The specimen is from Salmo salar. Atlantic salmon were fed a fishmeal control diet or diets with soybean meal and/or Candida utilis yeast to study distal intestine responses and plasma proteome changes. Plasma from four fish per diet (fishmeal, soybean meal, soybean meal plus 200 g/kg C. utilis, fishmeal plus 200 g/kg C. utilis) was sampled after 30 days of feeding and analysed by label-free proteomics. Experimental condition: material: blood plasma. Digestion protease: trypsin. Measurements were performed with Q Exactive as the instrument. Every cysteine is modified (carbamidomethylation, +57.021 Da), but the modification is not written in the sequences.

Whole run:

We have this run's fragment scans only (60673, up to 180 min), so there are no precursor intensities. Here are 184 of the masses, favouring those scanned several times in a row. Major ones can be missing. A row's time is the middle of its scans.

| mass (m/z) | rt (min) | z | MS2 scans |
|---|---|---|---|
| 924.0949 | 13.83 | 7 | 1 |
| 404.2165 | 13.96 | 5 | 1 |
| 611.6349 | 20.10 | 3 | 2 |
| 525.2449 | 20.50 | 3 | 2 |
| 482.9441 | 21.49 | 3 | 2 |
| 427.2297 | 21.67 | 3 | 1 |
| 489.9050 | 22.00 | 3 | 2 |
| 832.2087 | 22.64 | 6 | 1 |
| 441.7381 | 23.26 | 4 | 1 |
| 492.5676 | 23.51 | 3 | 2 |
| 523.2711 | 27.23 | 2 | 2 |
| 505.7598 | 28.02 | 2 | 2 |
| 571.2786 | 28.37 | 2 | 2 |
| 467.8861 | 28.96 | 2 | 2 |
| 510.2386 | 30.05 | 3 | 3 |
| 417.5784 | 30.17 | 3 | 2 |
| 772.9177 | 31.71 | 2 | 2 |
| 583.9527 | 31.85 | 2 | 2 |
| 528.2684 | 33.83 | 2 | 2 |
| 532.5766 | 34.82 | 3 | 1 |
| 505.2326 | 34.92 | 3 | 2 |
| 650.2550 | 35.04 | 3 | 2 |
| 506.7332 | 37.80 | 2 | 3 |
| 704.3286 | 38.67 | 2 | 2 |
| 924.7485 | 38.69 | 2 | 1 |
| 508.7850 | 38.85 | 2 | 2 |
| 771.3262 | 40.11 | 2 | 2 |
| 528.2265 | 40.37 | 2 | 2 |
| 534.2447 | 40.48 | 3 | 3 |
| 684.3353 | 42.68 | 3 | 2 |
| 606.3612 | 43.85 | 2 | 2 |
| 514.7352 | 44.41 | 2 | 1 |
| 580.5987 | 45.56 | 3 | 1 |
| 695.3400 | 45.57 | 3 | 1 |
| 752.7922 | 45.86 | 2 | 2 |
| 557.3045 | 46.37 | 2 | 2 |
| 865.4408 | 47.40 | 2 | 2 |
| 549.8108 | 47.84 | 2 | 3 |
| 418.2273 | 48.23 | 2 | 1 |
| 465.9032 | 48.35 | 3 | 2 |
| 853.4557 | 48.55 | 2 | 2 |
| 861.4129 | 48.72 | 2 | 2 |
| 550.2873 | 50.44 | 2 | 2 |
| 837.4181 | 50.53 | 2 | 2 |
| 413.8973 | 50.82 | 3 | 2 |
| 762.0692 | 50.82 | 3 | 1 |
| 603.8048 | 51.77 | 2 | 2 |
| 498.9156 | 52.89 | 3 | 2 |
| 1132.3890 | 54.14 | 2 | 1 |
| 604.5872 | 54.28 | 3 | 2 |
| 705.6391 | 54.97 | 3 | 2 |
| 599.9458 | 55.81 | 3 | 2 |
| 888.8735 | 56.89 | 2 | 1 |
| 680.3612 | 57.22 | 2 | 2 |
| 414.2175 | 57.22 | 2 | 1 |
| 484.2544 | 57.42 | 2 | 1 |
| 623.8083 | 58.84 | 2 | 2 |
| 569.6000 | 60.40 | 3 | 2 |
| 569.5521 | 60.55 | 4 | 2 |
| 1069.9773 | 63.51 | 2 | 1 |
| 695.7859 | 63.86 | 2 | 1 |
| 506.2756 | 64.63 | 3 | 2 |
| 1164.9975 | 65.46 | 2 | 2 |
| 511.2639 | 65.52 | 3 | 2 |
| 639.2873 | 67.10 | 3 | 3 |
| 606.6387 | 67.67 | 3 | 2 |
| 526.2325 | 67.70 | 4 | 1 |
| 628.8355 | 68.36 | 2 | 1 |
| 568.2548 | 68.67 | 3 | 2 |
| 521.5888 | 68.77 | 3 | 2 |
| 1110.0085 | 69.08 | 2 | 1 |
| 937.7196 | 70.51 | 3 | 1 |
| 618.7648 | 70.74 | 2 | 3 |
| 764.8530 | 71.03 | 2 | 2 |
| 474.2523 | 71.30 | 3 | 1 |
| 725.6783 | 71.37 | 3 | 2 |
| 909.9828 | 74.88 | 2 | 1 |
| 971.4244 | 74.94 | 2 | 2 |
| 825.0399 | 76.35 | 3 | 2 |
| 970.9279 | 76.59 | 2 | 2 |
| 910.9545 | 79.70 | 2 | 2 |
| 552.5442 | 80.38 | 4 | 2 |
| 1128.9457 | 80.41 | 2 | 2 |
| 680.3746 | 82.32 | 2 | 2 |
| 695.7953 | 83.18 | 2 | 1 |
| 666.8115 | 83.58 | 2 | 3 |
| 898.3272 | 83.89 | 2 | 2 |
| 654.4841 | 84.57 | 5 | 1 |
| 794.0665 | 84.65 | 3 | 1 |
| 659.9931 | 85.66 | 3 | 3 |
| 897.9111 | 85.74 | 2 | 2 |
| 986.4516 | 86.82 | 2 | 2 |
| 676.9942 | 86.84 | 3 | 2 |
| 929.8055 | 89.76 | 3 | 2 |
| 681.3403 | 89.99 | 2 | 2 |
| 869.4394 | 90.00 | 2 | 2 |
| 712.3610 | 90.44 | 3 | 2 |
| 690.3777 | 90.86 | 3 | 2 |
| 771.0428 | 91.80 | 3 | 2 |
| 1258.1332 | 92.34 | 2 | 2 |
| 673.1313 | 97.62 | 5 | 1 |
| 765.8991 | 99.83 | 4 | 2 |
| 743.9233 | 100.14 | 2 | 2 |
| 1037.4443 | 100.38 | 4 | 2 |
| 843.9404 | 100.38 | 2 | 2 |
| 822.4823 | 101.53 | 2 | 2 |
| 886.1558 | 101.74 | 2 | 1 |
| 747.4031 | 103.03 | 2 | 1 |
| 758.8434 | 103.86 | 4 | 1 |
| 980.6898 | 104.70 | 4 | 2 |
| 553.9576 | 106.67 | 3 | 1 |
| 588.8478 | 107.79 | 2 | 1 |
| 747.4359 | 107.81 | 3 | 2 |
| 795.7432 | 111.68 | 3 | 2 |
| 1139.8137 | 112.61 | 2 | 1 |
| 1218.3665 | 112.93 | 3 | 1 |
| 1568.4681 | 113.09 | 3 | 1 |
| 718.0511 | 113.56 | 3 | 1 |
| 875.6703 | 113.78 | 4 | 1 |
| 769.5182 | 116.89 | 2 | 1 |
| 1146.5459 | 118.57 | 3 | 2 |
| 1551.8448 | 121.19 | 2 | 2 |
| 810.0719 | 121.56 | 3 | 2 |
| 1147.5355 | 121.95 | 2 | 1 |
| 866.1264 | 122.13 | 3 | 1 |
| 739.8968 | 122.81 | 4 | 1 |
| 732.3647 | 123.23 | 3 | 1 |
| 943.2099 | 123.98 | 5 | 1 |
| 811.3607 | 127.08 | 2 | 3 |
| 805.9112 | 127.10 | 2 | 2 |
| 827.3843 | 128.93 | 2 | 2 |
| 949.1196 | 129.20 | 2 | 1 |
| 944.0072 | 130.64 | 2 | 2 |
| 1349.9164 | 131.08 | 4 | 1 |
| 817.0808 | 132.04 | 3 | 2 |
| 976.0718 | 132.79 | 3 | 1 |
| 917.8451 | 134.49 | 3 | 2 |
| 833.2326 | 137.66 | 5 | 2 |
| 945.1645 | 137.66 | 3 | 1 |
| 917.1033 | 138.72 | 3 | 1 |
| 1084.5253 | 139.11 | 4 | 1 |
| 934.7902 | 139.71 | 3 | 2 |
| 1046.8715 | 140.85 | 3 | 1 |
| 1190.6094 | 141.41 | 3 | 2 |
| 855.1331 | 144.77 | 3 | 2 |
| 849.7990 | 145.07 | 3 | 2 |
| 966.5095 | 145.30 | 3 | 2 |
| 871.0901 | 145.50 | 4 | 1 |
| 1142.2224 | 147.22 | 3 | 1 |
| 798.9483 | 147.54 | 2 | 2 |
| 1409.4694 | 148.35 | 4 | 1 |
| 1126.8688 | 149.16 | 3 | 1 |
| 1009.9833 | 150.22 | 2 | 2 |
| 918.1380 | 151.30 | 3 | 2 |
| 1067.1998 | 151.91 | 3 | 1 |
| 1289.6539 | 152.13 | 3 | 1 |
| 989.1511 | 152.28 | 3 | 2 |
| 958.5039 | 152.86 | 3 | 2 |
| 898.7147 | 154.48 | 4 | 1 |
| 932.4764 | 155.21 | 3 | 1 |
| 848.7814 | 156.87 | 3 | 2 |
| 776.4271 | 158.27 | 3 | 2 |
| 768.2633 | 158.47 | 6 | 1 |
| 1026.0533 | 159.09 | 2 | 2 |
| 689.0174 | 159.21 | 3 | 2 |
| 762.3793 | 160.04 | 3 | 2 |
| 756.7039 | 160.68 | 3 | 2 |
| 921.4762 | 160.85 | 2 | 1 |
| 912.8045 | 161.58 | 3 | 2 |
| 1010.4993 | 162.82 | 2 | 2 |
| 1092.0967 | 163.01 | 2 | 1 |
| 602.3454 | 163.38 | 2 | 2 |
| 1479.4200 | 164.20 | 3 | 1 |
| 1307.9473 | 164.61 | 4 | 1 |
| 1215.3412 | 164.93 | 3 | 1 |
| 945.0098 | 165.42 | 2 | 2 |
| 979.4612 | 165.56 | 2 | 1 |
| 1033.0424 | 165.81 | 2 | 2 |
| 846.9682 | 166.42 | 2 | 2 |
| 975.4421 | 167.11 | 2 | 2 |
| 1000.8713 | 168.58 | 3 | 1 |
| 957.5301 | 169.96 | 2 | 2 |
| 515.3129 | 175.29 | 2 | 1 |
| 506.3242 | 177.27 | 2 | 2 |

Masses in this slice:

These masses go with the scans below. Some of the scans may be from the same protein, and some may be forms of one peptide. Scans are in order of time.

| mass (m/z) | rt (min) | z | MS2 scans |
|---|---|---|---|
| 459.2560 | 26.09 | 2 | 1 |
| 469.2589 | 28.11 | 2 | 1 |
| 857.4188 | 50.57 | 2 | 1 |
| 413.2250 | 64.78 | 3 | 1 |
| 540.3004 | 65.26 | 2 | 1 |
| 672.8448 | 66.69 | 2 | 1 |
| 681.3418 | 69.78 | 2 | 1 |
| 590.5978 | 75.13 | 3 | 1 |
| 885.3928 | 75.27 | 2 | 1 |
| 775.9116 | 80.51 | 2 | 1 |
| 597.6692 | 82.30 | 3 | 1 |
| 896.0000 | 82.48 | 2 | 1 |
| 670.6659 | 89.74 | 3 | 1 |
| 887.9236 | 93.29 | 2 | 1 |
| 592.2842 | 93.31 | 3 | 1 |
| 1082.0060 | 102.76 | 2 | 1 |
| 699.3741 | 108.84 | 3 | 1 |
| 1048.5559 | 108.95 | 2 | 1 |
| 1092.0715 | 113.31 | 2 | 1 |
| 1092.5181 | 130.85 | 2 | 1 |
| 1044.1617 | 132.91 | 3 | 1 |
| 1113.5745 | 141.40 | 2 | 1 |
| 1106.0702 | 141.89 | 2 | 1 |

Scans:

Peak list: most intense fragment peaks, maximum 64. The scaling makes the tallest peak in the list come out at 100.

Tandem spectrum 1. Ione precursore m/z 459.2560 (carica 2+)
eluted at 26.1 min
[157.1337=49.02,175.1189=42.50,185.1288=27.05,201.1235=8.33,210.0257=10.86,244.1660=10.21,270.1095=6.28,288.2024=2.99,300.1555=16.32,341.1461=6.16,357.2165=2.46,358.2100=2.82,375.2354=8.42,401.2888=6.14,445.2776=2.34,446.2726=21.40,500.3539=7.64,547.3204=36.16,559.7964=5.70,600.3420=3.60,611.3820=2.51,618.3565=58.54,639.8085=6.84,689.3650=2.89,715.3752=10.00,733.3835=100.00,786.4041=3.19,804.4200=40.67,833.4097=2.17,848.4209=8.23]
ID: LADATATVR
Est. probability: 99%
Matched peaks:
- y1, 175.12
- y3, 375.24
- y4, 446.27
- y5, 547.32
- y6, 618.36
- y7, 733.38
- y8, 804.42
- b2, 185.13
- b3, 300.16
- y3-NH3, 358.21
- y6-H2O, 600.34
- y7-H2O, 715.38
- y8-H2O, 786.40
- a2, 157.13
- int(TV), 201.12

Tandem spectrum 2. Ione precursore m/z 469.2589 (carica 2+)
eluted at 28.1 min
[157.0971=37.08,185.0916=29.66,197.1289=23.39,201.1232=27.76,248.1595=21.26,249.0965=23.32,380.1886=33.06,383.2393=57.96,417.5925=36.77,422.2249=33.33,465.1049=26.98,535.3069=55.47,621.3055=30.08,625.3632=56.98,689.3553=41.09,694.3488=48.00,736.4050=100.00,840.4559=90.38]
ID: PSQLEHVK
Est. probability: 98%
Matched peaks:
- y3, 383.24
- y5, 625.36
- y7, 840.46
- b2, 185.09
- y6-NH3, 736.41
- a2, 157.10

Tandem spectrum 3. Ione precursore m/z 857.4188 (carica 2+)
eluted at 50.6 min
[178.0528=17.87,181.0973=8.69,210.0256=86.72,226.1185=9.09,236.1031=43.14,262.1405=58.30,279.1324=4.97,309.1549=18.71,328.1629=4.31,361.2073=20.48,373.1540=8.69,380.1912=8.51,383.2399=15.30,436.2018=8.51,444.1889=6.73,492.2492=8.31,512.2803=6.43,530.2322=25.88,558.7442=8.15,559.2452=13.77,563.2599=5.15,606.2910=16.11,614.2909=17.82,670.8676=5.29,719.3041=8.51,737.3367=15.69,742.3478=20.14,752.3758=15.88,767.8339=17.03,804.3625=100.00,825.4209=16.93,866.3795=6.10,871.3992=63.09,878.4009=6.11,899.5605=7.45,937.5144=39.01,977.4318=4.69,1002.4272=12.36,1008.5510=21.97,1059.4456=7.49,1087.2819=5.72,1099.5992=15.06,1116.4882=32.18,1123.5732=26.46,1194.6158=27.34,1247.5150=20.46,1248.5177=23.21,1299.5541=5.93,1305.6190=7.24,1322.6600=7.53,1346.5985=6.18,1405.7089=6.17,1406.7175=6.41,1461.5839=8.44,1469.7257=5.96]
ID: FPM[Oxidation]QADAPSQLEHVK
Est. probability: 98%
Matched peaks:
- y3, 383.24
- y4, 512.28
- y8, 937.51
- y9, 1008.55
- y10, 1123.57
- y11, 1194.62
- y12, 1322.66
- y13, 1469.73
- y13-CH4SO, 1405.71
- prec-CH4SO(2+), 825.42
- y13-CH4SO iso1, 1406.72

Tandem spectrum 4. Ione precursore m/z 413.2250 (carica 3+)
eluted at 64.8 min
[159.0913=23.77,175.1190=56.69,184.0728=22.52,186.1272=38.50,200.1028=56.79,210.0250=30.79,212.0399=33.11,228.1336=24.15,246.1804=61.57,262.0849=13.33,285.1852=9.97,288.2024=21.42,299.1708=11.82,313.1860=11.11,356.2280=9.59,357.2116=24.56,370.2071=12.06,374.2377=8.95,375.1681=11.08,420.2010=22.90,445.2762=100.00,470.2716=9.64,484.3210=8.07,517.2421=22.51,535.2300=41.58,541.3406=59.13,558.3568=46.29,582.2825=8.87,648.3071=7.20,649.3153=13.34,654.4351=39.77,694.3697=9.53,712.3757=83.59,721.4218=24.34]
ID: AALNM[Oxidation]YIAQVK
Est. probability: 99%
Matched peaks:
- y2, 246.18
- y3, 374.24
- y4, 445.28
- y5, 558.36
- y6, 721.42
- b4, 370.21
- b5, 517.24
- y3-H2O, 356.23
- y3-NH3, 357.21
- int(ALN), 299.17
- int(IAQ), 313.19
- int(LNM[Oxidation]), 375.17

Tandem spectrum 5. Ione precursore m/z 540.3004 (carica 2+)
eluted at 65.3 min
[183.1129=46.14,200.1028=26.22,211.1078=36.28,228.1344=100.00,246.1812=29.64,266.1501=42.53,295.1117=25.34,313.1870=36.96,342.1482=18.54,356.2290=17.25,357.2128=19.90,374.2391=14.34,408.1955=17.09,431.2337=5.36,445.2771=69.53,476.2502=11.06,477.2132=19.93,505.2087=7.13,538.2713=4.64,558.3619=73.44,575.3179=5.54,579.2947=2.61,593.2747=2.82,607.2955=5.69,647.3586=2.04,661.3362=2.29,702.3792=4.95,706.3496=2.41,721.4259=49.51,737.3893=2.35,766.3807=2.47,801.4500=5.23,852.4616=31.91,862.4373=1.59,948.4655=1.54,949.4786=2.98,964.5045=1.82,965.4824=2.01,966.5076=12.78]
Compared with scan 4, this peptide measures about 158.07 Da lighter. Shared peaks include that scan's y2, y3, y4, y5 and y6.
ID: LNMYIAQVK
Est. probability: 99%
Matched peaks:
- y2, 246.18
- y3, 374.24
- y4, 445.28
- y5, 558.36
- y6, 721.43
- y7, 852.46
- y8, 966.51
- b2, 228.13
- y3-H2O, 356.23
- y3-NH3, 357.21
- y8-NH3, 949.48
- b2-NH3, 211.11
- b3-NH3, 342.15
- b4-NH3, 505.21
- int(AQ), 200.10
- int(MY), 295.11
- int(IAQ), 313.19
- int(MYI), 408.20
- int(YIAQ), 476.25

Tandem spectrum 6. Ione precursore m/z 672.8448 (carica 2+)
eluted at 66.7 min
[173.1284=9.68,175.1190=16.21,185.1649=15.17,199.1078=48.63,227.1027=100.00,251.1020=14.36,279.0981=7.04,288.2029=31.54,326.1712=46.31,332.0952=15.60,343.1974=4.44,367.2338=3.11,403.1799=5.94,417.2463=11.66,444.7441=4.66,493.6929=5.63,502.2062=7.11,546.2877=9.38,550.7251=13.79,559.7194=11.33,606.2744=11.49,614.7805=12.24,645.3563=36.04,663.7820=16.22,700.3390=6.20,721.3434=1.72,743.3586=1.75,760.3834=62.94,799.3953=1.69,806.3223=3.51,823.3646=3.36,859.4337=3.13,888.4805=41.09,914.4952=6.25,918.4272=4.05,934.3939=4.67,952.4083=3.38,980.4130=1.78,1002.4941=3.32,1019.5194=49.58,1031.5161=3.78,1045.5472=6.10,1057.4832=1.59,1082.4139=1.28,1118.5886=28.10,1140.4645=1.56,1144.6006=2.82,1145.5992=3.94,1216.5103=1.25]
ID: [Delta:H(2)C(2)]-AEVMKDVEELR
Est. probability: 85%
Other contenders: another sequence or form, probability 15%
Matched peaks:
- y1, 175.12
- y2, 288.20
- y3, 417.25
- y4, 546.29
- y5, 645.36
- y6, 760.38
- y7, 888.48
- y7(2+), 444.74
- y8, 1019.52
- y9, 1118.59
- b2, 227.10
- b3, 326.17
- b6, 700.34
- b7, 799.40
- b9, 1057.48
- y6-NH3, 743.36
- y8-NH3, 1002.49
- a2, 199.11
- int(KDV), 343.20

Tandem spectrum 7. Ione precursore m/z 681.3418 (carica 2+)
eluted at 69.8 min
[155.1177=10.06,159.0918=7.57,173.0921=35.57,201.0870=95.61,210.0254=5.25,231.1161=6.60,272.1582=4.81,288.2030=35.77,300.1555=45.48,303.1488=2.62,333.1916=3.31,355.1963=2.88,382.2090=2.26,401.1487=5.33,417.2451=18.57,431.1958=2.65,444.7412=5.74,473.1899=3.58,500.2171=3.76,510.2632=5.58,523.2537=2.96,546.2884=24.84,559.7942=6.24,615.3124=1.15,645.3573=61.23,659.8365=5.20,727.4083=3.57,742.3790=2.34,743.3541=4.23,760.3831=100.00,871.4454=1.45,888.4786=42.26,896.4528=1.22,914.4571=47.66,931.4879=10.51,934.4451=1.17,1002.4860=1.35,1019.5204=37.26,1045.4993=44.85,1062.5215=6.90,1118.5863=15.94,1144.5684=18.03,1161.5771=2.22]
Compared with scan 6, the neutral mass is about 16.99 Da heavier. Recurring here: that scan's y3, y4, y5, y6, y7, y7(2+), y8 and y9.
ID: [Carbamyl]-AEVMKDVEELR
Est. probability: 90%
Matched peaks:
- y2, 288.20
- y3, 417.25
- y4, 546.29
- y5, 645.36
- y6, 760.38
- y7, 888.48
- y7(2+), 444.74
- y8, 1019.52
- y8(2+), 510.26
- y9, 1118.59
- y9(2+), 559.79
- y6-H2O, 742.38
- y6-NH3, 743.35
- y7-NH3, 871.45
- y8-NH3, 1002.49
- y10-H2O(2+), 615.31
- int(VM), 231.12
- int(DVEE), 473.19

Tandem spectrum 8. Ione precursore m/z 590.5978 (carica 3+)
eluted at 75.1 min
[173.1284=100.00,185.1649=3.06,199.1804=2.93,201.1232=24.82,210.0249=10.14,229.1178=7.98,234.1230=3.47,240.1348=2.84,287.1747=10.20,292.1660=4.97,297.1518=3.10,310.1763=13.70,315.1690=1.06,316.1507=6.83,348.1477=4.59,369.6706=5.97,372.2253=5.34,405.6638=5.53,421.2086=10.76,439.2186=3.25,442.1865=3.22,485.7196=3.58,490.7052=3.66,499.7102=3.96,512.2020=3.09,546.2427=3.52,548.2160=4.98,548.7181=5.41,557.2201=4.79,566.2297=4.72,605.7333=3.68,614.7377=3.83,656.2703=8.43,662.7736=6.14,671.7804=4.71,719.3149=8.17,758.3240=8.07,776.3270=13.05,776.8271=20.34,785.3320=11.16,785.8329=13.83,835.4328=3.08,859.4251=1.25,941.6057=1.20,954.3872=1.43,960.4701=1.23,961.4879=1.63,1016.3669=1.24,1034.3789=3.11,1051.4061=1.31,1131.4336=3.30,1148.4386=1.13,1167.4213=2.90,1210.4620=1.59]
ID: SIDLLDDTEYKEYK, carrying a calcium ion in place of two protons (+37.947 Da) at an undetermined site
Est. probability: 90%
Matched peaks:
- y2, 310.18
- y3, 439.22
- y6, 859.43
- y7, 960.47
- y8(2+), 557.22
- y9(2+), 614.74
- y12(2+), 785.33
- b2, 201.12
- b3, 316.15
- y2-H2O, 292.17
- y3-H2O, 421.21
- y8-H2O(2+), 548.22
- y9-H2O, 1210.46
- y9-H2O(2+), 605.73
- y11-NH3(2+), 719.31
- y12-H2O(2+), 776.33
- y12-NH3(2+), 776.83
- a2, 173.13
- int(ID), 229.12
- y8-H2O(2+) iso1, 548.72
- y12(2+) iso1, 785.83

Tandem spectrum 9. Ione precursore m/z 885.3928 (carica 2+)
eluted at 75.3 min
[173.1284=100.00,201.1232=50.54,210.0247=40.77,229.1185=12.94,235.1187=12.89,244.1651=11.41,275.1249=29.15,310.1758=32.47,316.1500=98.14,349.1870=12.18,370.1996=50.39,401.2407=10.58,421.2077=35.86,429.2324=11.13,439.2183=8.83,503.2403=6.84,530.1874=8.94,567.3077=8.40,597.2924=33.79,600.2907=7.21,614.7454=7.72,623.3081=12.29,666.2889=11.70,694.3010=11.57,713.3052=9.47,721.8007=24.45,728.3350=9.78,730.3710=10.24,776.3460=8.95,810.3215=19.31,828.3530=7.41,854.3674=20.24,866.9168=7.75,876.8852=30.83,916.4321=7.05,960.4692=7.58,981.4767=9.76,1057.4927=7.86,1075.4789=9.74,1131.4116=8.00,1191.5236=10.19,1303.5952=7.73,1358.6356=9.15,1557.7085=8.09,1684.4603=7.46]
The same neutral mass as scan 8, in a different charge state and at about the same time. A modification may sit on another residue here, which would move the fragments between the two sites. Recurring here: scan 8's b2, b3, y2, y3, y7 and y9(2+).
ID: SIDLLDDTEYKEYK and a calcium ion in place of two protons (+37.947 Da), position not fixed by the fragments
Est. probability: 90%
Matched peaks:
- y2, 310.18
- y3, 439.22
- y4, 567.31
- y5, 730.37
- y7, 960.47
- y8, 1075.48
- y9(2+), 614.75
- b2, 201.12
- b3, 316.15
- b4, 429.23
- b7, 810.32
- b11(2+), 666.29
- y3-H2O, 421.21
- y8-H2O, 1057.49
- b12-H2O(2+), 721.80
- a2, 173.13
- a4, 401.24
- prec-NH3(2+), 876.89
- int(ID), 229.12

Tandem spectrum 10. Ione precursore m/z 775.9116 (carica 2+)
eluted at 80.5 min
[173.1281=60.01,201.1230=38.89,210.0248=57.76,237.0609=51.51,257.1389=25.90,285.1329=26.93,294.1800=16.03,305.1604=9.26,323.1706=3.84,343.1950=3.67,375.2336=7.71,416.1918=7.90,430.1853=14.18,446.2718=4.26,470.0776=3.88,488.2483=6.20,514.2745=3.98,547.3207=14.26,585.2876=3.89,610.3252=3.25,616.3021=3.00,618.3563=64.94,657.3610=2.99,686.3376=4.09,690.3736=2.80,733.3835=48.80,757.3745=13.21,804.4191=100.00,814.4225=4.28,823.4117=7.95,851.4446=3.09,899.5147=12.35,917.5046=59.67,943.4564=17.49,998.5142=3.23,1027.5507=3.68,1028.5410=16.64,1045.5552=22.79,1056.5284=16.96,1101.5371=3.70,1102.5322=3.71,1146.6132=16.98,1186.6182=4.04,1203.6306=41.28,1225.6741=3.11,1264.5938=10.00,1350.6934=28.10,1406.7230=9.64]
Compared with scan 1, the neutral mass is about 633.31 Da heavier. Recurring here: scan 1's y3, y4, y5, y6, y7 and y8.
ID: TVFGTQLADATATVR
Est. probability: 99%
Matched peaks:
- y3, 375.23
- y4, 446.27
- y5, 547.32
- y6, 618.36
- y7, 733.38
- y8, 804.42
- y9, 917.50
- y10, 1045.56
- y11, 1146.61
- y12, 1203.63
- y13, 1350.69
- b2, 201.12
- y10-H2O, 1027.55
- y10-NH3, 1028.54
- y10-H2O(2+), 514.27
- b5-H2O, 488.25
- b6-H2O, 616.30
- a2, 173.13
- int(TQL), 343.20

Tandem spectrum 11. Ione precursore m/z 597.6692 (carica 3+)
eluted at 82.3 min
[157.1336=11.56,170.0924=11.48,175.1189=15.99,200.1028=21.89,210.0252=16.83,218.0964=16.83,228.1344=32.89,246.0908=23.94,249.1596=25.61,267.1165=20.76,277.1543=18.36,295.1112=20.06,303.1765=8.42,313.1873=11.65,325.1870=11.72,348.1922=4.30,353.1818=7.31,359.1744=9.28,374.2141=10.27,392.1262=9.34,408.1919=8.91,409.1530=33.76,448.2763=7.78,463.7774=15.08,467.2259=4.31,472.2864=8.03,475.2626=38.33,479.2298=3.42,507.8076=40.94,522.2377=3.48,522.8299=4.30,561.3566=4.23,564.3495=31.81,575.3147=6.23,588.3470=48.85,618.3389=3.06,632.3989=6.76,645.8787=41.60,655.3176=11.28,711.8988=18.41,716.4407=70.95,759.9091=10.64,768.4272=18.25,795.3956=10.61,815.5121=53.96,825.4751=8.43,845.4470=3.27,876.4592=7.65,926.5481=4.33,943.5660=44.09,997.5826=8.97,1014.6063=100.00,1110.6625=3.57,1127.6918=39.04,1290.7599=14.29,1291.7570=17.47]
ID: AALNMYIAQVKLTAQR
Est. probability: 99%
Matched peaks:
- y1, 175.12
- y2, 303.18
- y3, 374.21
- y4, 475.26
- y5, 588.35
- y6, 716.44
- y7, 815.51
- y8, 943.57
- y8(2+), 472.29
- y9, 1014.61
- y9(2+), 507.81
- y10, 1127.69
- y10(2+), 564.35
- y11, 1290.76
- y11(2+), 645.88
- y13(2+), 768.43
- y8-NH3, 926.55
- y8-NH3(2+), 463.78
- y9-NH3, 997.58
- y10-NH3, 1110.66
- y13-NH3(2+), 759.91
- b4-NH3, 353.18
- int(AQ), 200.10
- int(NM-CO), 218.10
- int(LN), 228.13
- int(NM), 246.09
- int(YI-CO), 249.16
- int(MY-CO), 267.12
- int(YI), 277.15
- int(MY), 295.11
- int(IAQ), 313.19
- int(YIA), 348.19
- int(LNM), 359.17
- int(NMY), 409.15
- int(MYIA), 479.23
- int(LNMY), 522.24
- y11 iso1, 1291.76

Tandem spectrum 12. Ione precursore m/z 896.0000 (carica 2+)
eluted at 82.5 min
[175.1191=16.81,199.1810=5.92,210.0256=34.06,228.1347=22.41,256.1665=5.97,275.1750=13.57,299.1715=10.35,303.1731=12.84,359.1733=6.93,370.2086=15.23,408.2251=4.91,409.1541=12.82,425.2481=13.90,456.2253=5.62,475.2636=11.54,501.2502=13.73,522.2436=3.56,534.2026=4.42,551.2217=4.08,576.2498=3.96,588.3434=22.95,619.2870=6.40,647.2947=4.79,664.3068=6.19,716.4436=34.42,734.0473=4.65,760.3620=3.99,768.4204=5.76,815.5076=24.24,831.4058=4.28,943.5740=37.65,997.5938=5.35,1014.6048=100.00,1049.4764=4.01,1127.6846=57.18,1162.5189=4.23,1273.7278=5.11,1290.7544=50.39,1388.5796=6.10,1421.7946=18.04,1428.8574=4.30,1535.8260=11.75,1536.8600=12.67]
Same neutral mass as scan 11, in a different charge state and at about the same time. Shared peaks include scan 11's y5, y6, y7, y8, y9, y10, y11 and y13(2+).
ID: AALNMYIAQVKLTAQR
Est. probability: 99%
Matched peaks:
- y1, 175.12
- y2, 303.17
- y4, 475.26
- y5, 588.34
- y6, 716.44
- y7, 815.51
- y8, 943.57
- y9, 1014.60
- y10, 1127.68
- y11, 1290.75
- y12, 1421.79
- y13, 1535.83
- y13(2+), 768.42
- b3, 256.17
- b4, 370.21
- b5, 501.25
- b6, 664.31
- y9-NH3, 997.59
- y11-NH3, 1273.73
- b6-NH3, 647.29
- b7-NH3, 760.36
- b8-NH3, 831.41
- int(LN), 228.13
- int(ALN), 299.17
- int(LNM), 359.17
- int(NMY), 409.15

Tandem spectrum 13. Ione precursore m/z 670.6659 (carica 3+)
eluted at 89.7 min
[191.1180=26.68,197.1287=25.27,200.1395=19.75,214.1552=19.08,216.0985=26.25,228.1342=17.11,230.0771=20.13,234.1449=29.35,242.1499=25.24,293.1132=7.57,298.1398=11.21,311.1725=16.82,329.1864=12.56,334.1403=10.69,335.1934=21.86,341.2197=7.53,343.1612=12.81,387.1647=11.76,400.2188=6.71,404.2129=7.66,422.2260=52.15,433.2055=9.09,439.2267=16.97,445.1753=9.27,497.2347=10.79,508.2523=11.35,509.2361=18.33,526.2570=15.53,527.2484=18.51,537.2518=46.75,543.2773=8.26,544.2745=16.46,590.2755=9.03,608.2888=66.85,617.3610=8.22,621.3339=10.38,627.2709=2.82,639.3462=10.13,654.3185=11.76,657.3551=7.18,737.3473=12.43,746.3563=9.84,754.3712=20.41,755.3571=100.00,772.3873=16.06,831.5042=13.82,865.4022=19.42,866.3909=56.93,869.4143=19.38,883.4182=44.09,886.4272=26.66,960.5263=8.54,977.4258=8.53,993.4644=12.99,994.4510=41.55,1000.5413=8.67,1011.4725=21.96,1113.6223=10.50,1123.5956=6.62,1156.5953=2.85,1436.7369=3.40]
ID: QLSQSLDNLQQFADSTSK
Est. probability: 99%
Matched peaks:
- y2, 234.14
- y3, 335.19
- y4, 422.23
- y5, 537.25
- y6, 608.29
- y7, 755.36
- y8, 883.42
- y9, 1011.47
- b2, 242.15
- b3, 329.19
- b5, 544.27
- b6, 657.36
- b7, 772.39
- b8, 886.43
- y4-H2O, 404.21
- y6-H2O, 590.28
- y7-H2O, 737.35
- y8-H2O, 865.40
- y8-NH3, 866.39
- y8-H2O(2+), 433.21
- y9-H2O, 993.46
- y9-NH3, 994.45
- y9-H2O(2+), 497.23
- b3-H2O, 311.17
- b4-H2O, 439.23
- b5-H2O, 526.26
- b5-NH3, 527.25
- b6-H2O, 639.35
- b7-H2O, 754.37
- a2, 214.16
- int(NL-CO), 200.14
- int(SQ), 216.10
- int(NL), 228.13
- int(DN), 230.08
- int(FAD), 334.14
- int(LDN), 343.16

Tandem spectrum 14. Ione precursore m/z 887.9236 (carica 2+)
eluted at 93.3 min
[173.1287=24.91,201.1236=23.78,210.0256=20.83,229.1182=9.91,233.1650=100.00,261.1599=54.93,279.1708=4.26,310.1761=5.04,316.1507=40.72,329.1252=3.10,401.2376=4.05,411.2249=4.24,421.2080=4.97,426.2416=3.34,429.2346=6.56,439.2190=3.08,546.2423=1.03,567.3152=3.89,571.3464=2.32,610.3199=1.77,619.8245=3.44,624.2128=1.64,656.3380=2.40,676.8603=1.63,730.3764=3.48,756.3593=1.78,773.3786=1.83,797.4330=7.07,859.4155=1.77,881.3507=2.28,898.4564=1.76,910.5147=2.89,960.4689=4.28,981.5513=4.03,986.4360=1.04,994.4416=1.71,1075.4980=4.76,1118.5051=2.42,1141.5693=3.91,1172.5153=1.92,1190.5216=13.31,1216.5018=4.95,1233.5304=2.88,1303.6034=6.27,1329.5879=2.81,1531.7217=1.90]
ID: no confident match

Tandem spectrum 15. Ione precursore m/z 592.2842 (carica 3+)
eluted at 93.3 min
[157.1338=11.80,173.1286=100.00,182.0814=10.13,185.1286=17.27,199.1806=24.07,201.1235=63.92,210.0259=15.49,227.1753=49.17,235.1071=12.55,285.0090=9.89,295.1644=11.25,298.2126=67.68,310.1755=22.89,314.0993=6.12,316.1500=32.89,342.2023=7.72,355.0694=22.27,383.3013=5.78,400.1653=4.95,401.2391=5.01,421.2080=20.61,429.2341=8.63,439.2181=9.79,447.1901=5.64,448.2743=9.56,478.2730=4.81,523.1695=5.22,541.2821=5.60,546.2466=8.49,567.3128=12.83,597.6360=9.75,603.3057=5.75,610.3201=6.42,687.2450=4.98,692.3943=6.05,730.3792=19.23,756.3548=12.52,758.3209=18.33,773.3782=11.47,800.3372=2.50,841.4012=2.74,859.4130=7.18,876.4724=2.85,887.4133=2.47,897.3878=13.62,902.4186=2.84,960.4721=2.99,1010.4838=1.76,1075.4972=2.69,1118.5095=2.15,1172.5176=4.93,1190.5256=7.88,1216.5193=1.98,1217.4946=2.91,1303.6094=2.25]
ID: none found

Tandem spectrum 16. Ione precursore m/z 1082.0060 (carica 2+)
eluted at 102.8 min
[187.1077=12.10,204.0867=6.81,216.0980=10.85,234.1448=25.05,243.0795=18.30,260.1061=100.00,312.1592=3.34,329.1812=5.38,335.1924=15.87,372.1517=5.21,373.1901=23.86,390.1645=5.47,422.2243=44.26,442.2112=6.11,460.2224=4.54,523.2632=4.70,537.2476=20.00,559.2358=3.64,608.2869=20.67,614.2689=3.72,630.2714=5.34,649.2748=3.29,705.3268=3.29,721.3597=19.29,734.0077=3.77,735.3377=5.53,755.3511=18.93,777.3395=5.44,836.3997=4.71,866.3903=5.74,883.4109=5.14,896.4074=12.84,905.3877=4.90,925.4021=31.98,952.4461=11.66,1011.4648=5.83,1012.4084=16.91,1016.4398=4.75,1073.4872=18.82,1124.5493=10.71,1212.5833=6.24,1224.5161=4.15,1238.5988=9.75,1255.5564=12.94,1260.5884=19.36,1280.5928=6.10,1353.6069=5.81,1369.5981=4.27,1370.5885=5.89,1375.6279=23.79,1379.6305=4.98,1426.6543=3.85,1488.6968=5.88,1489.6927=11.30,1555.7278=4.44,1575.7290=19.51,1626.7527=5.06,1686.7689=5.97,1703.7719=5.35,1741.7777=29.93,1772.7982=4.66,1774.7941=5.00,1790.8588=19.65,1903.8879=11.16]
Relative to scan 13, this peptide measures about 153.02 Da heavier. The peaks in common include scan 13's y2, y3, y4, y5, y6, y7, y8 and y9. Moved by the same mass: that scan's b7 to 925.40 (b8 here).
ID: MQLSQSLDNLQQFADSTSK with a sodium ion in place of a proton (+21.982 Da) (unlocalised)
Est. probability: 90%
Matched peaks:
- y2, 234.14
- y3, 335.19
- y4, 422.22
- y5, 537.25
- y6, 608.29
- y7, 755.35
- y8, 883.41
- y9, 1011.46
- y10, 1124.55
- y11, 1238.60
- y12, 1375.63
- y13, 1488.70
- y14, 1575.73
- y15, 1703.77
- y17, 1903.89
- y17(2+), 952.45
- b2, 260.11
- b3, 373.19
- b4, 460.22
- b8, 925.40
- b11, 1280.59
- b13, 1555.73
- b14, 1626.75
- b15, 1741.78
- y8-NH3, 866.39
- y15-NH3, 1686.77
- y16-H2O, 1772.80
- b2-NH3, 243.08
- b4-H2O, 442.21
- prec-NH3(2+), 1073.49
- int(SQ), 216.10
- int(QLS), 329.18

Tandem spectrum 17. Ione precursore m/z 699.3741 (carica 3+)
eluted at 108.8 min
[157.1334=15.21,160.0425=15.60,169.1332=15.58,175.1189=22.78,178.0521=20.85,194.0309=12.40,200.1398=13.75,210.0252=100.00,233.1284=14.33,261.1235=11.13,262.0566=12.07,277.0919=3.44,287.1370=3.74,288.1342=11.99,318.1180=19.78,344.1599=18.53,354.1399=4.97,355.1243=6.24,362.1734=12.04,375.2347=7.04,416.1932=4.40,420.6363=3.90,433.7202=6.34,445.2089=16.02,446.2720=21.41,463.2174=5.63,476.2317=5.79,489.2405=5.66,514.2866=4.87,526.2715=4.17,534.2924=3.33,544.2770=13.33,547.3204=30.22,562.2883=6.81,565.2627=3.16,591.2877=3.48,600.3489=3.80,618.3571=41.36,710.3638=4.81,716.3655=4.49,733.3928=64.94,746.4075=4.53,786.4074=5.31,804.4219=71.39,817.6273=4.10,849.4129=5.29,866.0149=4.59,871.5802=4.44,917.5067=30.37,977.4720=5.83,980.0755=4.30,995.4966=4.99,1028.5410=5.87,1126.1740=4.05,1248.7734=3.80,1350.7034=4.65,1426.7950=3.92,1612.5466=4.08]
Relative to scan 10, this peptide measures about 545.29 Da heavier. Recurring here: scan 10's y3, y4, y5, y6, y8, y9 and y13. Moved by the same mass: that scan's b2 to 746.41 (b7 here).
ID: LAPYTTVFGTQLADATATVR
Est. probability: 90%
Matched peaks:
- y1, 175.12
- y3, 375.23
- y4, 446.27
- y5, 547.32
- y6, 618.36
- y8, 804.42
- y9, 917.51
- y13, 1350.70
- b7, 746.41
- y6-H2O, 600.35
- y8-H2O, 786.41
- y10-NH3, 1028.54
- a2, 157.13
- int(PY-CO), 233.13
- int(PY), 261.12
- int(GTQ), 287.14
- int(PYT-H2O), 344.16
- int(PYT), 362.17
- int(PYTT), 463.22
- int(PYTTV), 562.29

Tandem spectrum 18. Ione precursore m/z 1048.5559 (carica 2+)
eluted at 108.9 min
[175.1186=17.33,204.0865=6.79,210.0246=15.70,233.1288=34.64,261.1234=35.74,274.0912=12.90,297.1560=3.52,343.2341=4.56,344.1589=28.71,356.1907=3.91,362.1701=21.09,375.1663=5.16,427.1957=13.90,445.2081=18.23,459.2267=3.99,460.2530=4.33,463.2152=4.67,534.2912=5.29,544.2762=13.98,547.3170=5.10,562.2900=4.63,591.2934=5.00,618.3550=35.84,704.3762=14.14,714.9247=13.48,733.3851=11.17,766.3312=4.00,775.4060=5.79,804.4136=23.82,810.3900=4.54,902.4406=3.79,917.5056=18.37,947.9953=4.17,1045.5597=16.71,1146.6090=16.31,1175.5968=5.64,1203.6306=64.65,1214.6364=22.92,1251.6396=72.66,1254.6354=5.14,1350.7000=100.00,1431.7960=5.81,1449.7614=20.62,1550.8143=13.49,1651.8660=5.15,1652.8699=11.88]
Same neutral mass as scan 17, in a different charge state and at about the same time. Recurring here: that scan's y1, y5, y6, y8, y9 and y13.
ID: LAPYTTVFGTQLADATATVR
Est. probability: 99%
Matched peaks:
- y1, 175.12
- y5, 547.32
- y6, 618.36
- y7, 733.39
- y8, 804.41
- y9, 917.51
- y10, 1045.56
- y11, 1146.61
- y12, 1203.63
- y13, 1350.70
- y14, 1449.76
- y15, 1550.81
- y16, 1651.87
- int(PY-CO), 233.13
- int(PY), 261.12
- int(PYT-H2O), 344.16
- int(PYT), 362.17
- int(PYTT), 463.22
- int(PYTTV), 562.29

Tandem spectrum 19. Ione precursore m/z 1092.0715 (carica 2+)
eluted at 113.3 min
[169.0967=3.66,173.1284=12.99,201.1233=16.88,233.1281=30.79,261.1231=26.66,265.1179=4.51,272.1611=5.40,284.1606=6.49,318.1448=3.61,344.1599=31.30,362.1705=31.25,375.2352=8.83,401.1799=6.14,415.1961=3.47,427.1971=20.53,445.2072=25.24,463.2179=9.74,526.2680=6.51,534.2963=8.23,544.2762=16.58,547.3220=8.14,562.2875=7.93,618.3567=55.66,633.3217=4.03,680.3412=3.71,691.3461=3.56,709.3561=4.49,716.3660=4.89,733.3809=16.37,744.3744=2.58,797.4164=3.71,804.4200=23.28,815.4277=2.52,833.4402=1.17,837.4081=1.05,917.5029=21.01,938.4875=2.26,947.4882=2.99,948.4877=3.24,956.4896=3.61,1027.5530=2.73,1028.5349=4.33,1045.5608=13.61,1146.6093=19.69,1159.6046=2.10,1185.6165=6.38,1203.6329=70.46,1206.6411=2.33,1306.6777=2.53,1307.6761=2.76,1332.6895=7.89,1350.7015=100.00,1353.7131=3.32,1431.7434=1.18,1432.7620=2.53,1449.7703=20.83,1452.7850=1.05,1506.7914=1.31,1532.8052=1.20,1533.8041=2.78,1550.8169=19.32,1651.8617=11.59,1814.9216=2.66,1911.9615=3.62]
Relative to scan 17, the neutral mass is about 87.03 Da heavier. Shared peaks include scan 17's y3, y5, y6, y8, y9 and y13. Moved by the same mass: scan 17's b7 to 833.44 (b8 here).
ID: SLAPYTTVFGTQLADATATVR
Est. probability: 99%
Matched peaks:
- y3, 375.24
- y5, 547.32
- y6, 618.36
- y7, 733.38
- y8, 804.42
- y9, 917.50
- y10, 1045.56
- y11, 1146.61
- y12, 1203.63
- y13, 1350.70
- y14, 1449.77
- y15, 1550.82
- y16, 1651.86
- y17, 1814.92
- y18(2+), 956.49
- b2, 201.12
- b3, 272.16
- b6, 633.32
- b8, 833.44
- y10-H2O, 1027.55
- y10-NH3, 1028.53
- y12-H2O, 1185.62
- y13-H2O, 1332.69
- y15-H2O, 1532.81
- y18-H2O(2+), 947.49
- b7-H2O, 716.37
- b8-H2O, 815.43
- a2, 173.13
- int(AP), 169.10
- int(PY-CO), 233.13
- int(PY), 261.12
- int(YT), 265.12
- int(PYT-H2O), 344.16
- int(PYT), 362.17
- int(PYTT), 463.22
- int(PYTTV), 562.29
- int(PYTTVF), 709.36

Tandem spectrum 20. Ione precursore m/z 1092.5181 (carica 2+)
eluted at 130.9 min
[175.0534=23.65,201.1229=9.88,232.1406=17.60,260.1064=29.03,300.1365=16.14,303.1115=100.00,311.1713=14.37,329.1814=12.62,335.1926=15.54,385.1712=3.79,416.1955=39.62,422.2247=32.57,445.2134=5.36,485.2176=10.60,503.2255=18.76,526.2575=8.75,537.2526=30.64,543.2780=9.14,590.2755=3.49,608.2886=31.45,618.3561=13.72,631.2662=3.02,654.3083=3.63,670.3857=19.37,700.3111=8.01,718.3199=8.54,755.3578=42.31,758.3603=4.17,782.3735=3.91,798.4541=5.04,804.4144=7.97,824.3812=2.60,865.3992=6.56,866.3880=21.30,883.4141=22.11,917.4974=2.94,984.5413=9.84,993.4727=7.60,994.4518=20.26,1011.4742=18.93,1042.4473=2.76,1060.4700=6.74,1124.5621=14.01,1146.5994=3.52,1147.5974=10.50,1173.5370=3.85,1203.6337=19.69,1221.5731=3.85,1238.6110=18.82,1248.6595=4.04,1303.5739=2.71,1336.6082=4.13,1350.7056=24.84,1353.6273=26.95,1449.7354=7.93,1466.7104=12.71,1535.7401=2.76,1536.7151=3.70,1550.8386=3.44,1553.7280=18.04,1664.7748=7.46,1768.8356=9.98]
Compared with scan 16, this peptide measures about 21.02 Da heavier. Recurring here: that scan's y4, y5, y6, y7, y8, y9, y10 and y11.
ID: [Carbamyl]-MQLSQSLDNLQQFADSTSK
Est. probability: 90%
Matched peaks:
- y3, 335.19
- y4, 422.22
- y5, 537.25
- y6, 608.29
- y7, 755.36
- y8, 883.41
- y9, 1011.47
- y10, 1124.56
- y11, 1238.61
- y12, 1353.63
- y13, 1466.71
- y16, 1768.84
- b1, 175.05
- b2, 303.11
- b3, 416.20
- b4, 503.23
- b6, 718.32
- b9, 1060.47
- y6-H2O, 590.28
- y8-H2O, 865.40
- y8-NH3, 866.39
- y9-H2O, 993.47
- y9-NH3, 994.45
- y11-NH3, 1221.57
- y12-NH3, 1336.61
- y14-H2O, 1535.74
- y14-NH3, 1536.72
- y15-NH3, 1664.77
- b4-H2O, 485.22
- b6-H2O, 700.31
- int(LS), 201.12
- int(QLS-H2O), 311.17
- int(QLS), 329.18

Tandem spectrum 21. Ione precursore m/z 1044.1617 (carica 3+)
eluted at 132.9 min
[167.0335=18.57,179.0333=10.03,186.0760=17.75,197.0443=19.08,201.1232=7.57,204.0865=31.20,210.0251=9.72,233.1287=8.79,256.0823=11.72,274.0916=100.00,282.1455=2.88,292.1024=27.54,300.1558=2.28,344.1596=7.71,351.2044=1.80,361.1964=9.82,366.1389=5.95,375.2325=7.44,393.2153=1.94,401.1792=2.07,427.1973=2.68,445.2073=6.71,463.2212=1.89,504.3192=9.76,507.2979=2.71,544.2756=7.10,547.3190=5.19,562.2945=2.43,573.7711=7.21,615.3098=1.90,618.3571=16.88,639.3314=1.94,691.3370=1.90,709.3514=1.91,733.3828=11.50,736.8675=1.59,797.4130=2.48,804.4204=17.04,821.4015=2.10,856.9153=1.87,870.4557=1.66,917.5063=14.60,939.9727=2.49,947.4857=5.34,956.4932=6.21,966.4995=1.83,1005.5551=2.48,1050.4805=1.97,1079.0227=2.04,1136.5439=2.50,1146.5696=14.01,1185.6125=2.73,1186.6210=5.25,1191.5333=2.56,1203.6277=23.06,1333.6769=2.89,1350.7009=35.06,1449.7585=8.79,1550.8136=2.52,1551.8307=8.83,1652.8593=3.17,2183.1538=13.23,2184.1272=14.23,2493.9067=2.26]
ID: no peptide assigned

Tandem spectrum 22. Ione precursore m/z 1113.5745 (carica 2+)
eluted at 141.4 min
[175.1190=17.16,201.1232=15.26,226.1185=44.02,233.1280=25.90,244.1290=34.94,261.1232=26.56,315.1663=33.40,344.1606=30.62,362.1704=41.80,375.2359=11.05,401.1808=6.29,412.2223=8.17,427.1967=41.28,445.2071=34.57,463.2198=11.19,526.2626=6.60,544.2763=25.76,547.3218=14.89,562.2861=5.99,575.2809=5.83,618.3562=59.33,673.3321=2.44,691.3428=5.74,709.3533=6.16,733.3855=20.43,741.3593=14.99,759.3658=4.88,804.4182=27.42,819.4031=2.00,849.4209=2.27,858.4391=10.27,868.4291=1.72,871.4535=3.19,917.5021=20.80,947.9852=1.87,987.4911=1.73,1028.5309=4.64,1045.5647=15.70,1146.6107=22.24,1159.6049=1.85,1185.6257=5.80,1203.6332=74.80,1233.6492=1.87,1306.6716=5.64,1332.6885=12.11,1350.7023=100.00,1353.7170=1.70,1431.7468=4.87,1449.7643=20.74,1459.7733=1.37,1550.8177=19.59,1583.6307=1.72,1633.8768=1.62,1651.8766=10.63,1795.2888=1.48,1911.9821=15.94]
Compared with scan 19, this peptide measures about 43.01 Da heavier. Shared peaks include that scan's y9, y10, y11, y12, y13, y14, y15 and y16. Shifted by that mass: scan 19's b2 to 244.13, b3 to 315.17.
ID: [Carbamyl]-SLAPYTTVFGTQLADATATVR
Est. probability: 90%
Matched peaks:
- y1, 175.12
- y3, 375.24
- y5, 547.32
- y6, 618.36
- y7, 733.39
- y8, 804.42
- y9, 917.50
- y10, 1045.56
- y11, 1146.61
- y12, 1203.63
- y13, 1350.70
- y14, 1449.76
- y15, 1550.82
- y16, 1651.88
- y18, 1911.98
- b2, 244.13
- b3, 315.17
- b4, 412.22
- b5, 575.28
- y10-NH3, 1028.53
- y12-H2O, 1185.63
- y13-H2O, 1332.69
- y14-H2O, 1431.75
- y18-NH3(2+), 947.99
- b2-H2O, 226.12
- b7-H2O, 759.37
- b8-H2O, 858.44
- int(TV), 201.12
- int(PY-CO), 233.13
- int(PY), 261.12
- int(PYT-H2O), 344.16
- int(PYT), 362.17
- int(PYTT), 463.22
- int(PYTTV), 562.29
- int(PYTTVF), 709.35

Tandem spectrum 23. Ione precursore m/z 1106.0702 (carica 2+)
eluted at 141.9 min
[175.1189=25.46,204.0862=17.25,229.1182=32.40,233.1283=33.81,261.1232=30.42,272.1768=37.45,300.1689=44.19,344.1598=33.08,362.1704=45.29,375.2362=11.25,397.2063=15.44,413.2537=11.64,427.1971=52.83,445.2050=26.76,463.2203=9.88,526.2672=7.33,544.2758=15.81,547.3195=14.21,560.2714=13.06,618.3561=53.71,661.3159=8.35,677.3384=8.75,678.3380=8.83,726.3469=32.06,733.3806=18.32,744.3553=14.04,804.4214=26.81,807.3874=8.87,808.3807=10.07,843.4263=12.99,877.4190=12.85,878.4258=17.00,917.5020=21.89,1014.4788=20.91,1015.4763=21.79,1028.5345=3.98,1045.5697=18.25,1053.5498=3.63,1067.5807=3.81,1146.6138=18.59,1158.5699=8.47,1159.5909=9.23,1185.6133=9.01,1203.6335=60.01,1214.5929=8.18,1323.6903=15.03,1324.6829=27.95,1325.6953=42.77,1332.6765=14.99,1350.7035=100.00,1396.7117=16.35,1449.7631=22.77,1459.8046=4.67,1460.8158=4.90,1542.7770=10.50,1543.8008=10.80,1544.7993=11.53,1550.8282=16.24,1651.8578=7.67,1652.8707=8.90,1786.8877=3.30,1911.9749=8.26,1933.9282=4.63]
Compared with scan 19, this peptide measures about 28.00 Da heavier. The peaks in common include that scan's y9, y10, y11, y12, y13, y14, y15 and y16. Shifted by that mass: scan 19's b2 to 229.12, b6 to 661.32.
ID: [Formyl]-SLAPYTTVFGTQLADATATVR
Est. probability: 65%
Other contenders: S[Formyl]LAPYTTVFGTQLADATATVR, probability 20%; another sequence or form, probability 15%
The doubt is over which residue is modified.
Matched peaks for the first candidate:
- y1, 175.12
- y3, 375.24
- y5, 547.32
- y6, 618.36
- y7, 733.38
- y8, 804.42
- y9, 917.50
- y10, 1045.57
- y11, 1146.61
- y12, 1203.63
- y13, 1350.70
- y14, 1449.76
- y15, 1550.83
- y16, 1651.86
- y18, 1911.97
- b2, 229.12
- b4, 397.21
- b5, 560.27
- b6, 661.32
- y10-NH3, 1028.53
- y12-H2O, 1185.61
- y13-H2O, 1332.68
- b7-H2O, 744.36
- b8-H2O, 843.43
- int(PY-CO), 233.13
- int(PY), 261.12
- int(PYT-H2O), 344.16
- int(PYT), 362.17
- int(PYTT), 463.22
- y16 iso1, 1652.87

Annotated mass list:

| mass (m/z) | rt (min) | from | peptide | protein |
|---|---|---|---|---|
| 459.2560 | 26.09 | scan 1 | LADATATVR | Apolipoprotein A-I isoform X1 (A0A1S3NQ06) |
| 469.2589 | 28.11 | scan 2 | PSQLEHVK | Apolipoprotein A-I isoform X1 (A0A1S3NQ06) |
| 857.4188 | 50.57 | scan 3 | FPM[Oxidation]QADAPSQLEHVK | Apolipoprotein A-I isoform X1 (A0A1S3NQ06) |
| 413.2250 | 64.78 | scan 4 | AALNM[Oxidation]YIAQVK | Apolipoprotein A-I isoform X1 (A0A1S3NQ06) |
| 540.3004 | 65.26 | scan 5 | LNMYIAQVK | Apolipoprotein A-I isoform X1 (A0A1S3NQ06) |
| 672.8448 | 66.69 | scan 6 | [Delta:H(2)C(2)]-AEVMKDVEELR | Apolipoprotein A-I isoform X1 (A0A1S3NQ06) |
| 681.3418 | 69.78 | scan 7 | [Carbamyl]-AEVMKDVEELR | Apolipoprotein A-I isoform X1 (A0A1S3NQ06) |
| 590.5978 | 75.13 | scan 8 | SIDLLDDTEYKEYK and a calcium ion in place of two protons (+37.947 Da), position not fixed by the fragments | Apolipoprotein A-I isoform X1 (A0A1S3NQ06) |
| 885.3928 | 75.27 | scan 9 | SIDLLDDTEYKEYK with a calcium ion in place of two protons (+37.947 Da); the site is not settled | Apolipoprotein A-I isoform X1 (A0A1S3NQ06) |
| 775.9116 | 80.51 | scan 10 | TVFGTQLADATATVR | Apolipoprotein A-I isoform X1 (A0A1S3NQ06) |
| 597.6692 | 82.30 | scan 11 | AALNMYIAQVKLTAQR | Apolipoprotein A-I isoform X1 (A0A1S3NQ06) |
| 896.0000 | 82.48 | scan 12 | AALNMYIAQVKLTAQR | Apolipoprotein A-I isoform X1 (A0A1S3NQ06) |
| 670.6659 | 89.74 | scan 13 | QLSQSLDNLQQFADSTSK | Apolipoprotein A-I isoform X1 (A0A1S3NQ06) |
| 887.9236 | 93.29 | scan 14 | unlabelled | - |
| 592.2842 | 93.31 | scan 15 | unlabelled | - |
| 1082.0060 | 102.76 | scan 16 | MQLSQSLDNLQQFADSTSK, carrying a sodium ion in place of a proton (+21.982 Da) at an undetermined site | Apolipoprotein A-I isoform X1 (A0A1S3NQ06) |
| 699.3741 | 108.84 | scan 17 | LAPYTTVFGTQLADATATVR | Apolipoprotein A-I isoform X1 (A0A1S3NQ06) |
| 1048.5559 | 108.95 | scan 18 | LAPYTTVFGTQLADATATVR | Apolipoprotein A-I isoform X1 (A0A1S3NQ06) |
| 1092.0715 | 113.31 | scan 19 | SLAPYTTVFGTQLADATATVR | Apolipoprotein A-I isoform X1 (A0A1S3NQ06) |
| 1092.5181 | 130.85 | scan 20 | [Carbamyl]-MQLSQSLDNLQQFADSTSK | Apolipoprotein A-I isoform X1 (A0A1S3NQ06) |
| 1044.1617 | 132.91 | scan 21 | unlabelled | - |
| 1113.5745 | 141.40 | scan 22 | [Carbamyl]-SLAPYTTVFGTQLADATATVR | Apolipoprotein A-I isoform X1 (A0A1S3NQ06) |
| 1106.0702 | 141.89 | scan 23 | [Formyl]-SLAPYTTVFGTQLADATATVR (site uncertain) | Apolipoprotein A-I isoform X1 (A0A1S3NQ06) |

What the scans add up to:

- Scans 1, 2, 3, 4, 5, 6, 7, 8, 9, 10, 11, 12, 13, 16, 17, 18, 19, 20, 22 and 23: 13 peptides of Apolipoprotein A-I isoform X1 (LOC100136573, A0A1S3NQ06). These scans cover residues 19-114 of its 262 residues.